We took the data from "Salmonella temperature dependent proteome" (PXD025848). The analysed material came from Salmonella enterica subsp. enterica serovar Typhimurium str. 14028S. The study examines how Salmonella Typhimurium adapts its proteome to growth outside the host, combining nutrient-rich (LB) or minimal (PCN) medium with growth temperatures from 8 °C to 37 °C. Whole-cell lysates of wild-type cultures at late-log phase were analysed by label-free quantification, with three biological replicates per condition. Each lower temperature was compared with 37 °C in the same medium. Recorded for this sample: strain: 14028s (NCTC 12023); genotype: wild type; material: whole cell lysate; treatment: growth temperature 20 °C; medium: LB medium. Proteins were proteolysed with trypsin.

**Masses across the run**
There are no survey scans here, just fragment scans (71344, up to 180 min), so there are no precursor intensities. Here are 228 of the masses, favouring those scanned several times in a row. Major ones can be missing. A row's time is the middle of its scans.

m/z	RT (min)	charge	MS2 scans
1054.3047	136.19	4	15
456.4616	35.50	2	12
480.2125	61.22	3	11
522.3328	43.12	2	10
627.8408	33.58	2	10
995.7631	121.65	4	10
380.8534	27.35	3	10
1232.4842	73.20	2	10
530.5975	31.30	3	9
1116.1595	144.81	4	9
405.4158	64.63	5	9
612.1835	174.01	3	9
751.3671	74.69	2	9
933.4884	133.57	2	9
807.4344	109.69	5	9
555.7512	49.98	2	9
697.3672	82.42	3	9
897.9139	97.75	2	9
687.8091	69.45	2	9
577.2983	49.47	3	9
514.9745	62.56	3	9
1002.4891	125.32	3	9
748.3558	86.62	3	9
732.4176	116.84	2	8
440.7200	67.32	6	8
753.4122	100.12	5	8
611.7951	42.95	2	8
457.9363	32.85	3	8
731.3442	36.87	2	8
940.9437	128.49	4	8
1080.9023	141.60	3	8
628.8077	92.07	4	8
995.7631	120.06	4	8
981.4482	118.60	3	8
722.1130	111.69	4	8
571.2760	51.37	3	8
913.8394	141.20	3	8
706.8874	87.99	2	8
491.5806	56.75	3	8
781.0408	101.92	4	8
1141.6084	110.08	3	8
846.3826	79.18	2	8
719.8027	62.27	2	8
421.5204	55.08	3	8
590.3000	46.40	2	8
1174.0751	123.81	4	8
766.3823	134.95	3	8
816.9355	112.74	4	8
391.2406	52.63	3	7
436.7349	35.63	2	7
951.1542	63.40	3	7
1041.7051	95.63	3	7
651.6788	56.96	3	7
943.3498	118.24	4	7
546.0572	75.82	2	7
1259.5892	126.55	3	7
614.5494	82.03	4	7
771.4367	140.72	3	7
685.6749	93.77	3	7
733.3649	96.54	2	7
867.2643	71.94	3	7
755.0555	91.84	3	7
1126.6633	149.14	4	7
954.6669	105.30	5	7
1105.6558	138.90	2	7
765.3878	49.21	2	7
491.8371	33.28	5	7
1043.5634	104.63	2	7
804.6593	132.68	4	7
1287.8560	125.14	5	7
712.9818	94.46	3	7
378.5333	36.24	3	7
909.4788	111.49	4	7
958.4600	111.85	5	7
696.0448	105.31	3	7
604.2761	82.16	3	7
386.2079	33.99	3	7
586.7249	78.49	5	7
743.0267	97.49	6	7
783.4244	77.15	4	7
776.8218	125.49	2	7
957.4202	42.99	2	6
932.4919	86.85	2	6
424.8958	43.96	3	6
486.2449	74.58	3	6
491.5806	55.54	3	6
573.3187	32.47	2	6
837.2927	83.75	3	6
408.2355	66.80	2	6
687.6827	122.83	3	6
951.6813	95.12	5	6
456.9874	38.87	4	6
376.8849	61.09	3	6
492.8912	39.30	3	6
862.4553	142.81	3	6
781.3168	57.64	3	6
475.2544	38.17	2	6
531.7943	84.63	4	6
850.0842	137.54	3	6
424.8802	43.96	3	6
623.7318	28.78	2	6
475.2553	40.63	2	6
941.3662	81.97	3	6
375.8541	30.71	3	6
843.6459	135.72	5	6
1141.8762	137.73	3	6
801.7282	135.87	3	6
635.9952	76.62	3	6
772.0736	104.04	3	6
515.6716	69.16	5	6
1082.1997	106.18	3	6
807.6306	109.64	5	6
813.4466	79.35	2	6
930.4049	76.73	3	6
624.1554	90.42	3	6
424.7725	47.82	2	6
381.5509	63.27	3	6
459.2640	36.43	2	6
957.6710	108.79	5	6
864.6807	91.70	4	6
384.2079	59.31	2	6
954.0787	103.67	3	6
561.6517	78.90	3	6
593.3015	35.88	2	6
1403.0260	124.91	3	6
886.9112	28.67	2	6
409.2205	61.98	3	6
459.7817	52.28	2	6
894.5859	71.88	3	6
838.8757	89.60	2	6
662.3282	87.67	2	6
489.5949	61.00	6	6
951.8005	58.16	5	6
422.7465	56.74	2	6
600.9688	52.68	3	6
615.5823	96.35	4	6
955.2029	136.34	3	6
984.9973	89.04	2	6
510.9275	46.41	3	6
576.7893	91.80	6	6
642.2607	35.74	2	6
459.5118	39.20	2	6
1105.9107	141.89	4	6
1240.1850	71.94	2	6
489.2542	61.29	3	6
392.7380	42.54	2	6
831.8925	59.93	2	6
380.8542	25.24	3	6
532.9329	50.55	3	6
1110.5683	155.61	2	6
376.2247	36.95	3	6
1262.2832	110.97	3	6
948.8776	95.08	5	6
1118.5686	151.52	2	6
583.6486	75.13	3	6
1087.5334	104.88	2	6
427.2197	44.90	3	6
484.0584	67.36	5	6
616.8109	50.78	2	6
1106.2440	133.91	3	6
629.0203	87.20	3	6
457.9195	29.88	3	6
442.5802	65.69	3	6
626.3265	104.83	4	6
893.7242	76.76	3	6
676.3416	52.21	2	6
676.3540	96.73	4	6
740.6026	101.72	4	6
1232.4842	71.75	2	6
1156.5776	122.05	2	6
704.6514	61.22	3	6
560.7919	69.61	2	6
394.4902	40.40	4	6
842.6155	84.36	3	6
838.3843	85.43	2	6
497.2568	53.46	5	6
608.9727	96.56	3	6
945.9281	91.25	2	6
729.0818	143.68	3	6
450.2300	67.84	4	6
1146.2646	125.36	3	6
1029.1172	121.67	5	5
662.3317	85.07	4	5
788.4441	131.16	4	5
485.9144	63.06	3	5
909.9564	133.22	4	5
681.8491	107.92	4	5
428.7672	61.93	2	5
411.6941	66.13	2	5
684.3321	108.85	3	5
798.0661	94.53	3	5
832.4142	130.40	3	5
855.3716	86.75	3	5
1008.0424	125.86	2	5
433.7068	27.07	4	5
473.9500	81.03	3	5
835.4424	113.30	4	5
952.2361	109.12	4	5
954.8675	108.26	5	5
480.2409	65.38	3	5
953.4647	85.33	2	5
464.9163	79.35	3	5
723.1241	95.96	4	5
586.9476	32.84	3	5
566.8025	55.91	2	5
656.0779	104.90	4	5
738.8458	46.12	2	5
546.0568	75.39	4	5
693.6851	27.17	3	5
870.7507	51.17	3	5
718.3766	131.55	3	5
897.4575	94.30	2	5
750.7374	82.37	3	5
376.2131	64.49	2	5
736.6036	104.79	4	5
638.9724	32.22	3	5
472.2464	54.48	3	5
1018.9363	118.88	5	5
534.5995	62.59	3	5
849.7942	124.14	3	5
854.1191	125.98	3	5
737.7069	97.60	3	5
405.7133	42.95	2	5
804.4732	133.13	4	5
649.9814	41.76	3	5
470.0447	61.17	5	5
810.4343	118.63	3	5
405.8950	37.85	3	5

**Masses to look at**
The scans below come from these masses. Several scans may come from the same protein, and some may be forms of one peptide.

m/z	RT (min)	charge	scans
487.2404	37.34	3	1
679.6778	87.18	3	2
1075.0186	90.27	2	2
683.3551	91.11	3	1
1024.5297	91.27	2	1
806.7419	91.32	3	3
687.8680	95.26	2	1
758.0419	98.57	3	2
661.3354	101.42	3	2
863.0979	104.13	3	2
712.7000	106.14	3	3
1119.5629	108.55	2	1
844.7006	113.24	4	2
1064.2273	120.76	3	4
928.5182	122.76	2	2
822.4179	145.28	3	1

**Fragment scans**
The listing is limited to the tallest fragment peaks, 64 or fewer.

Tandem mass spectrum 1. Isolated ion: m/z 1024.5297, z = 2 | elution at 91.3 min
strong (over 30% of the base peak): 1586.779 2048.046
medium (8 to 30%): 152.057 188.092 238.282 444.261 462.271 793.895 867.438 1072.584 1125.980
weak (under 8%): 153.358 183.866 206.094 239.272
Ions assigned:
* 1072.584 = y12+
* 1586.779 = y16+
* 793.895 = y16++
* 867.438 = y17++ +F
* 462.271 = b4+
* 444.261 = b4-H2O+
* 2048.046 = parent+
Ranked matches:
1. SVKFPQC[+57.0215]EGLDAAGIAASVK	0.60
Protein: Protein YebF (yebF, Q8ZNW7), if the peptide is right

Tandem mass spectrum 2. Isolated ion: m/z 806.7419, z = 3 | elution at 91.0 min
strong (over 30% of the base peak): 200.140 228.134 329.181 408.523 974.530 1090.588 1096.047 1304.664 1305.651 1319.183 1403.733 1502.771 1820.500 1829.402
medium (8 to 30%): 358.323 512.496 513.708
Ions assigned:
* 974.530 = y8+
* 1304.664 = y11+ +TDN
* 1403.733 = y12+ +V
* 1502.771 = y13+ +V
* 1096.047 = y20++
* 228.134 = b2+ +NI
* 329.181 = b3+ +T
* 200.140 = a2+
Ranked matches:
1. NITC[+57.0215]AEGGIVVTDNPQFADKLR	0.90
Protein: UDP-4-amino-4-deoxy-L-arabinose--oxoglutarate aminotransferase (arnB, Q8ZNF3)

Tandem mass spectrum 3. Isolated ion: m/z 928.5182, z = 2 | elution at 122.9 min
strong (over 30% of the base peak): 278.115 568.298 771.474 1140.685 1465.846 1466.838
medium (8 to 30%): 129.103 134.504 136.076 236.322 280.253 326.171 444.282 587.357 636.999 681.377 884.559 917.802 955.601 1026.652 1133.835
Ions assigned:
* 587.357 = y5+
* 771.474 = y7+ +AL
* 884.559 = y8+ +I
* 955.601 = y9+ +A
* 1026.652 = y10+ +A
* 1140.685 = y11+ +N
* 1465.846 = y14+ +PDL
* 278.115 = b2+ +YN
* 129.103 = y1-H2O+
* 326.171 = internal-LPD
* 136.076 = Y immonium
* 1466.838 = y14+ M+1
Ranked matches:
1. YNLPDLNAAIALAQLQK	0.90
Protein: UDP-4-amino-4-deoxy-L-arabinose--oxoglutarate aminotransferase (arnB, Q8ZNF3)

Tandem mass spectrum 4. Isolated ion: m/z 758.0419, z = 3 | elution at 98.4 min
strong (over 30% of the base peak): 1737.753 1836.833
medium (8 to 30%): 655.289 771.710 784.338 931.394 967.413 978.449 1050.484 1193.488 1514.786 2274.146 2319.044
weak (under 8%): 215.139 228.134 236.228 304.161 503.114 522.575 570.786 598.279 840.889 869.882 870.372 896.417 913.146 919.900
Ions assigned: nothing assigned
Ranked matches: unassigned

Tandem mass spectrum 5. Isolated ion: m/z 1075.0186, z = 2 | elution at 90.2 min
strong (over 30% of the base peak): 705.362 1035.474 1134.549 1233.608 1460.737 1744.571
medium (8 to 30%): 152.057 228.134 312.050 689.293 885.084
Relative to scan 2, the neutral mass is about 269.18 Da lighter. Recurring here: scan 2's b2+. Shifted by that mass: scan 2's y8+ to 705.362 (y6+ here), y11+ to 1035.474 (y9+ here), y12+ to 1134.549 (y10+ here), y13+ to 1233.608 (y11+ here).
Ions assigned:
* 705.362 = y6+
* 1035.474 = y9+ +TDN
* 1134.549 = y10+ +V
* 1233.608 = y11+ +V
* 1460.737 = y14+ +GGI
* 228.134 = b2+ +NI
* 689.293 = b6+
Ranked matches:
1. NITC[+57.0215]AEGGIVVTDNPQFADK	0.90
Protein: UDP-4-amino-4-deoxy-L-arabinose--oxoglutarate aminotransferase (arnB, Q8ZNF3)

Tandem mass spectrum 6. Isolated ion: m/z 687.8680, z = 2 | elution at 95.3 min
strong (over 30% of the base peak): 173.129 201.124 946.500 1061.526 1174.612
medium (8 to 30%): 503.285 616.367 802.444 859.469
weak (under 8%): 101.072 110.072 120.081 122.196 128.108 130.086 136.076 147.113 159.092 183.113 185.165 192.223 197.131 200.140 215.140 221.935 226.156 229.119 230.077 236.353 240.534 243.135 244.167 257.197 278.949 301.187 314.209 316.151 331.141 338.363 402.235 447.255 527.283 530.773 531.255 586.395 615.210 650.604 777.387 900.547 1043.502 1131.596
Ions assigned:
* 147.113 = y1+ +K
* 244.167 = y2+ +P
* 301.187 = y3+ +G
* 402.235 = y4+ +T
* 503.285 = y5+ +T
* 616.367 = y6+ +I
* 802.444 = y7+ +W
* 859.469 = y8+ +G
* 946.500 = y9+ +S
* 1061.526 = y10+ +D
* 1174.612 = y11+ +L
* 201.124 = b2+ +TV
* 314.209 = b3+ +L
* 130.086 = y1-NH3+
* 226.156 = y2-H2O+
* 183.113 = b2-H2O+
* 173.129 = a2+
* 197.131 = internal-IT-H2O
* 215.140 = internal-IT
* 229.119 = internal-LD
* 316.151 = internal-LDS
* 331.141 = internal-SGW
* 159.092 = W immonium
Ranked matches:
1. TVLDSGWITTGPK	0.99
Protein: UDP-4-amino-4-deoxy-L-arabinose--oxoglutarate aminotransferase (arnB, Q8ZNF3)

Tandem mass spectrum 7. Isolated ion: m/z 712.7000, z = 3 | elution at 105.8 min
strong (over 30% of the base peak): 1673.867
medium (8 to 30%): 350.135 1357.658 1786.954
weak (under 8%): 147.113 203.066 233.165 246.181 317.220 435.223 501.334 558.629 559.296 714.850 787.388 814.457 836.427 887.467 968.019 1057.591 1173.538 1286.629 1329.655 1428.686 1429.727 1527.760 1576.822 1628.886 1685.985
Ions assigned:
* 147.113 = y1+ +K
* 246.181 = y2+ +V
* 317.220 = y3+ +A
* 501.334 = y5+ +LA
* 1576.822 = y15+
* 1673.867 = y16+ +P
* 1786.954 = y17+ +L
* 203.066 = b2+ +SD
* 350.135 = b3+ +F
Ranked matches:
1. SDFLPFSRPAMGAEELAAVK	0.99
Protein: UDP-4-amino-4-deoxy-L-arabinose--oxoglutarate aminotransferase (arnB, Q8ZNF3)

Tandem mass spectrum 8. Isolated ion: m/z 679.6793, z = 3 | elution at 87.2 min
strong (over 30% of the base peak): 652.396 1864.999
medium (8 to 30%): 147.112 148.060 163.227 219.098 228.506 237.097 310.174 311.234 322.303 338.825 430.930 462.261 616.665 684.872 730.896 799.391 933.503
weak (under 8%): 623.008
Ions assigned: nothing assigned
Ranked matches: none found

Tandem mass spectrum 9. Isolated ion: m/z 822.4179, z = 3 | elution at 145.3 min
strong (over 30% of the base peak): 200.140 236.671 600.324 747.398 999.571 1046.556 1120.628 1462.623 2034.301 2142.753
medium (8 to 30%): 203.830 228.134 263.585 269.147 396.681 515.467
Ions assigned:
* 747.398 = y7+
* 1046.556 = y10+ +DAL
* 600.324 = b5+
Ranked matches:
1. MQQLVSEFQNTLDALDSVIASR	0.60
Protein: Flagellar assembly protein FliH (fliH, P15934), if the peptide is right

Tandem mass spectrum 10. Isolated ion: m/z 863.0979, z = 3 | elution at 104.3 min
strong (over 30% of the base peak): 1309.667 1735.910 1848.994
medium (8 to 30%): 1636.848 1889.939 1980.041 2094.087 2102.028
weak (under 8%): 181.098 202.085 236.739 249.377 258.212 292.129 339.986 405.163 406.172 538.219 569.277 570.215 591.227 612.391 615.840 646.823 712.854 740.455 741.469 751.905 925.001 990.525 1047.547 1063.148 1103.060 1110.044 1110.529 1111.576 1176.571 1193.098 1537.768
Ions assigned:
* 612.391 = y5+
* 740.455 = y6+ +Q
* 1309.667 = y11+
* 712.854 = y12++ +D
* 1537.768 = y13+ +I
* 1636.848 = y14+ +V
* 1735.910 = y15+ +V
* 1848.994 = y16+ +L
* 925.001 = y16++
* 1980.041 = y17+ +M
* 990.525 = y17++
* 2094.087 = y18+ +N
* 1047.547 = y18++
* 1111.576 = y19++ +Q
* 1193.098 = y20++ +Y
* 646.823 = y11-NH3++
* 1103.060 = y19-NH3++
* 591.227 = b5-NH3+
* 292.129 = internal-YQ
* 406.172 = internal-YQN
* 570.215 = internal-PNQDD
Ranked matches:
1. AMYQNMLVVIDPNQDDQPALRR	0.99
Protein: Universal stress protein E (uspE, Q8ZP84)

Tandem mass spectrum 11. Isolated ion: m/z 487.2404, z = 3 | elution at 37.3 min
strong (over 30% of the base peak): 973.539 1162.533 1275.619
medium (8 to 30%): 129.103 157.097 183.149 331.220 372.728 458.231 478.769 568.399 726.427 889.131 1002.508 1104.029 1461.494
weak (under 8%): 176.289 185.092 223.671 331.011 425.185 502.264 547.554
Ions assigned:
* 331.220 = y2+ +RR
* 1002.508 = y9+
* 1162.533 = y10+ +C[+57.0215]
* 1275.619 = y11+ +I
* 458.231 = y12+++ +P
* 185.092 = b2+ +SP
* 157.097 = a2+
Ranked matches:
1. SPIC[+57.0215]GNSIGQDRR	0.90
Protein: Oligoribonuclease (orn, P65599)

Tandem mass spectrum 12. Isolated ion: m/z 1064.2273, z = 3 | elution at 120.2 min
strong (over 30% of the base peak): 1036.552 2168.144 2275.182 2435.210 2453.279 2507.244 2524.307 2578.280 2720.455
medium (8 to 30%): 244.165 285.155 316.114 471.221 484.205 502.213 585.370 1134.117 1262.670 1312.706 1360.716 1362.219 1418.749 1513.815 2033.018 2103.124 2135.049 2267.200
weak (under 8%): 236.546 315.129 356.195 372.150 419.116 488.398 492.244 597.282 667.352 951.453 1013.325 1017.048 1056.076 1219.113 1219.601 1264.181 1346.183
Ions assigned:
* 585.370 = y5+
* 1513.815 = y13+
* 2168.144 = y19+
* 2267.200 = y20+ +V
* 1134.117 = y20++
* 2453.279 = y21+ +W
* 2524.307 = y22+ +A
* 1262.670 = y22++
* 2720.455 = y24+ +PV
* 1360.716 = y24++
* 285.155 = b3+ +VGQ
* 356.195 = b4+ +A
* 471.221 = b5+ +D
* 667.352 = b7+ +PV
* 2507.244 = b23+
* 1219.601 = b12-NH3+
* 315.129 = internal-QAD
* 372.150 = internal-GQAD
Ranked matches:
1. VGQADPVAWVNVQDVVGQNDKWTVPLTVR	0.90
Protein: Protein YebF (yebF, Q8ZNW7)

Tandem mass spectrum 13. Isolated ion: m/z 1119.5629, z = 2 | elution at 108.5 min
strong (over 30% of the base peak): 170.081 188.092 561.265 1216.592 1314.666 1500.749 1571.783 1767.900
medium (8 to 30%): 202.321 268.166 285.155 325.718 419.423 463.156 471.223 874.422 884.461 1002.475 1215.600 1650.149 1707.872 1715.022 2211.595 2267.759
Relative to scan 12, the neutral mass is about 952.55 Da lighter. Shared peaks include scan 12's b3+ and b5+. Moved by the same mass: that scan's y13+ to 561.265 (y5+ here), y19+ to 1215.600 (y11+ here), y20+ to 1314.666 (y12+ here), y21+ to 1500.749 (y13+ here), y22+ to 1571.783 (y14+ here).
Ions assigned:
* 561.265 = y5+
* 874.422 = y8+ +DVV
* 1002.475 = y9+ +Q
* 1215.600 = y11+ +NV
* 1314.666 = y12+ +V
* 1500.749 = y13+ +W
* 1571.783 = y14+ +A
* 1767.900 = y16+ +PV
* 884.461 = y16++
* 285.155 = b3+ +VGQ
* 471.223 = b5+ +AD
* 268.166 = internal-PVA
Ranked matches:
1. VGQADPVAWVNVQDVVGQNDK	0.90
Protein: Protein YebF (yebF, Q8ZNW7)

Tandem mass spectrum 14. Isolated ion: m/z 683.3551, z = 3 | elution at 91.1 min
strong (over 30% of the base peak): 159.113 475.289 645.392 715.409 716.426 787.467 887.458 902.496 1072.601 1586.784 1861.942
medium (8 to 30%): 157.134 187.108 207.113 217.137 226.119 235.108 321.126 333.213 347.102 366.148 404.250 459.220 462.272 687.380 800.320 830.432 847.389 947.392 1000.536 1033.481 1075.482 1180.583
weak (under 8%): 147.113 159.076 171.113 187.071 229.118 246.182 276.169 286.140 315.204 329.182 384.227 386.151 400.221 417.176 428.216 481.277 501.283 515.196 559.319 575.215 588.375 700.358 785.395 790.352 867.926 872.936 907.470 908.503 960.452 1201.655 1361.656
Ions assigned:
* 147.113 = y1+ +K
* 246.182 = y2+ +V
* 333.213 = y3+ +S
* 404.250 = y4+ +A
* 475.289 = y5+ +A
* 588.375 = y6+ +I
* 645.392 = y7+ +G
* 716.426 = y8+ +A
* 787.467 = y9+ +A
* 902.496 = y10+ +D
* 1072.601 = y12+ +GL
* 1201.655 = y13+ +E
* 1361.656 = y14+ +C[+57.0215]
* 1586.784 = y16+ +PQ
* 1861.942 = y18+ +KF
* 187.108 = b2+ +SV
* 315.204 = b3+ +K
* 462.272 = b4+ +F
* 559.319 = b5+ +P
* 687.380 = b6+ +Q
* 1033.481 = b9+ +C[+57.0215]EG
* 785.395 = y16-NH3++
* 159.113 = a2+
* 159.076 = internal-AS
* 171.113 = internal-GL
* 187.071 = internal-EG
* 226.119 = internal-PQ
* 229.118 = internal-LD
* 276.169 = internal-KF
* 286.140 = internal-GLD
* 329.182 = internal-AASV
* 347.102 = internal-C[+57.0215]EG
* 386.151 = internal-PQC[+57.0215]
* 501.283 = internal-KFPQ
* 515.196 = internal-PQC[+57.0215]E
Ranked matches:
1. SVKFPQC[+57.0215]EGLDAAGIAASVK	0.99
Protein: Protein YebF (yebF, Q8ZNW7)

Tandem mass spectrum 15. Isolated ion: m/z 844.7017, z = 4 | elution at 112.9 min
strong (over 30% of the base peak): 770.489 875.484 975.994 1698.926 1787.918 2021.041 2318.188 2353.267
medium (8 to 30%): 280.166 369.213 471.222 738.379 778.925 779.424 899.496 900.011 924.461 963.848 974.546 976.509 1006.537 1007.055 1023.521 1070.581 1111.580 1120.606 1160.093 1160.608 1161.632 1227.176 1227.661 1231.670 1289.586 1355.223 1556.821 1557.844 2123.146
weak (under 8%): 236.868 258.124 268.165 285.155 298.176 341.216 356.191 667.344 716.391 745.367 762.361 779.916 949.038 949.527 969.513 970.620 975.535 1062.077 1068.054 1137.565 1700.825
Relative to scan 12, this peptide measures about 185.12 Da heavier. The peaks in common include that scan's b3+, b4+, b5+ and b7+. Moved by the same mass, divided by the ion's charge: that scan's y5+ to 770.489 (y7+ here), y13+ to 1698.926 (y15+ here), y19+ to 2353.267 (y21+ here), y22++ to 1355.223 (y24++ here).
Ions assigned:
* 770.489 = y7+
* 970.620 = y9+ +TV
* 1698.926 = y15+
* 899.496 = y16++ +V
* 949.038 = y17++ +V
* 1006.537 = y18++ +D
* 1070.581 = y19++ +Q
* 2353.267 = y21+ +NV
* 1355.223 = y24++ +AWV
* 285.155 = b3+ +VGQ
* 356.191 = b4+ +A
* 471.222 = b5+ +D
* 667.344 = b7+ +PV
* 738.379 = b8+ +A
* 924.461 = b9+ +W
* 1023.521 = b10+ +V
* 1137.565 = b11+ +N
* 2123.146 = y19-NH3+
* 1062.077 = y19-NH3++
* 1111.580 = y20-NH3++
* 258.124 = internal-AW
* 268.165 = internal-PVA
* 280.166 = internal-TVP-H2O
* 298.176 = internal-TVP
Ranked matches:
1. VGQADPVAWVNVQDVVGQNDKWTVPLTVRGK	0.99
Protein: Protein YebF (yebF, Q8ZNW7)

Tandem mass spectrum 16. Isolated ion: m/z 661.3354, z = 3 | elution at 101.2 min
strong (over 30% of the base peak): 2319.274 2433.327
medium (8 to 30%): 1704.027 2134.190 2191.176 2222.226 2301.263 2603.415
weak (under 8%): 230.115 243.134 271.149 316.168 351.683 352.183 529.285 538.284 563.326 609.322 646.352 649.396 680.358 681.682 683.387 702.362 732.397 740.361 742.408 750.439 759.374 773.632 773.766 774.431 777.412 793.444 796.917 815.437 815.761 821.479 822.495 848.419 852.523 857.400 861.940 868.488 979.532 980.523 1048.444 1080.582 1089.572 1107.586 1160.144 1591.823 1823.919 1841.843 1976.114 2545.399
Ions assigned:
* 649.396 = y5+
* 750.439 = y6+ +T
* 821.479 = y7+ +A
* 1591.823 = y14+
* 861.940 = y15++ +M
* 1823.919 = y16+ +T
* 1048.444 = b10+
Ranked matches:
1. ASTMGERDAELATIEFLK	0.45
2. ASTMGERDAELATLEFLK	0.45
I/L variants: identical fragment masses.
Protein: Oligoribonuclease (orn, P65599)
Apparently also in the isolation window: ITQWLAAYVEK (2+, m/z 661.36): y4+ 538.284, y5+ 609.322, y6+ 680.358, y7+ 793.444, y9+ 1107.586

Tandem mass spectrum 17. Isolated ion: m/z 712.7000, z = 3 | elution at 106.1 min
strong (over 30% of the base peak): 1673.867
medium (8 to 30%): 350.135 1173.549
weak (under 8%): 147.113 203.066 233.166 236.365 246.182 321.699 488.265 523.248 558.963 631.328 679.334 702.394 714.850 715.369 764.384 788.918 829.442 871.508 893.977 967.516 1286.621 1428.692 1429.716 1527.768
The same precursor as scan 7 and at about the same time. Recurring here: that scan's b2+, b3+, y1+, y2+ and y16+.
Ions assigned:
* 147.113 = y1+ +K
* 246.182 = y2+ +V
* 788.918 = y15++
* 1673.867 = y16+ +P
* 893.977 = y17++ +L
* 967.516 = y18++ +F
* 203.066 = b2+ +SD
* 350.135 = b3+ +F
* 488.265 = internal-PFSR
Ranked matches:
1. SDFLPFSRPAMGAEELAAVK	0.90
Protein: UDP-4-amino-4-deoxy-L-arabinose--oxoglutarate aminotransferase (arnB, Q8ZNF3)

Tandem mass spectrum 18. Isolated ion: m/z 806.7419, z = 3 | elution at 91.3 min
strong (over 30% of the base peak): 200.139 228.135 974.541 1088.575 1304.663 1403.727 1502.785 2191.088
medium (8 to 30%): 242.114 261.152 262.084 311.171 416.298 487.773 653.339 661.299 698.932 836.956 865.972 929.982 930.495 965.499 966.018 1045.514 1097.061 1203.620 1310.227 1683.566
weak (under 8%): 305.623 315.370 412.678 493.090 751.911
Same precursor as scan 2 and at about the same time. Shared peaks include scan 2's b2+, y8+, y11+, y12+ and y13+.
Ions assigned:
* 416.298 = y3+ +KLR
* 974.541 = y8+
* 487.773 = y8++
* 1088.575 = y9+ +N
* 1203.620 = y10+ +D
* 1304.663 = y11+ +T
* 1403.727 = y12+ +V
* 1502.785 = y13+ +V
* 751.911 = y13++
* 836.956 = y15++ +GI
* 929.982 = y17++ +EG
* 965.499 = y18++ +A
* 1045.514 = y19++ +C[+57.0215]
* 2191.088 = y20+ +T
* 228.135 = b2+ +NI
* 311.171 = b3-H2O+
* 200.139 = a2+
* 262.084 = internal-TC[+57.0215]
Ranked matches:
1. NITC[+57.0215]AEGGIVVTDNPQFADKLR	0.99
Protein: UDP-4-amino-4-deoxy-L-arabinose--oxoglutarate aminotransferase (arnB, Q8ZNF3)

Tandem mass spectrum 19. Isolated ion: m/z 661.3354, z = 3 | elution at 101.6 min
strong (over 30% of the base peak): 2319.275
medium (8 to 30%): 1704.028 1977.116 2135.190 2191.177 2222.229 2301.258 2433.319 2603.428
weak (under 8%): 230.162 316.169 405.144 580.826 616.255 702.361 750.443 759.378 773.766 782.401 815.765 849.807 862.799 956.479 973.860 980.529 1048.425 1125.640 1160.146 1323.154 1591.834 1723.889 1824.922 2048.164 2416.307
Ions assigned:
* 750.443 = y6+
* 1591.834 = y14+
* 1048.425 = b10+
Ranked matches:
1. ASTMGERDAELATIEFLK	0.30
2. ASTMGERDAELATLEFLK	0.30
I/L variants: identical fragment masses.
Protein: Oligoribonuclease (orn, P65599), if the peptide is right

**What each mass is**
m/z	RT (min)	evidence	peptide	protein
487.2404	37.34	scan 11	SPIC[+57.0215]GNSIGQDRR	orn
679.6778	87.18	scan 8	unlabelled	-
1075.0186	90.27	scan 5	NITC[+57.0215]AEGGIVVTDNPQFADK	arnB
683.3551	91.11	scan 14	SVKFPQC[+57.0215]EGLDAAGIAASVK	yebF
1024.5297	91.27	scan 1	SVKFPQC[+57.0215]EGLDAAGIAASVK (uncertain)	yebF, if the peptide is right
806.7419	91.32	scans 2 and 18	NITC[+57.0215]AEGGIVVTDNPQFADKLR	arnB
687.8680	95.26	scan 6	TVLDSGWITTGPK	arnB
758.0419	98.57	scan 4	unlabelled	-
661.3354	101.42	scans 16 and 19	ASTMGERDAELATIEFLK (I or L uncertain)	orn
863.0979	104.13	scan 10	AMYQNMLVVIDPNQDDQPALRR	uspE
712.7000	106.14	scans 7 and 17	SDFLPFSRPAMGAEELAAVK	arnB
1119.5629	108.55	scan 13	VGQADPVAWVNVQDVVGQNDK	yebF
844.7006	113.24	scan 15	VGQADPVAWVNVQDVVGQNDKWTVPLTVRGK	yebF
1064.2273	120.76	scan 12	VGQADPVAWVNVQDVVGQNDKWTVPLTVR	yebF
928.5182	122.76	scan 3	YNLPDLNAAIALAQLQK	arnB
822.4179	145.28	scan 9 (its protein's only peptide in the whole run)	MQQLVSEFQNTLDALDSVIASR (uncertain)	fliH, if the peptide is right (rests on one peptide)

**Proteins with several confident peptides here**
- Scans 2, 3, 5, 6, 7, 17 and 18: 5 peptides of UDP-4-amino-4-deoxy-L-arabinose--oxoglutarate aminotransferase (arnB, Q8ZNF3). These scans cover residues 8-40, 189-210 and 242-258 of its 385 residues.
- Scans 11 and 16: 2 peptides of Oligoribonuclease (orn, P65599). These scans cover residues 77-94 and 102-114 of its 181 residues. Scan 19 may belong here too.
- Scans 12, 13, 14 and 15: 4 peptides of Protein YebF (yebF, Q8ZNW7). These scans cover residues 28-47 and 65-95 of its 117 residues. Scan 1 may belong here too.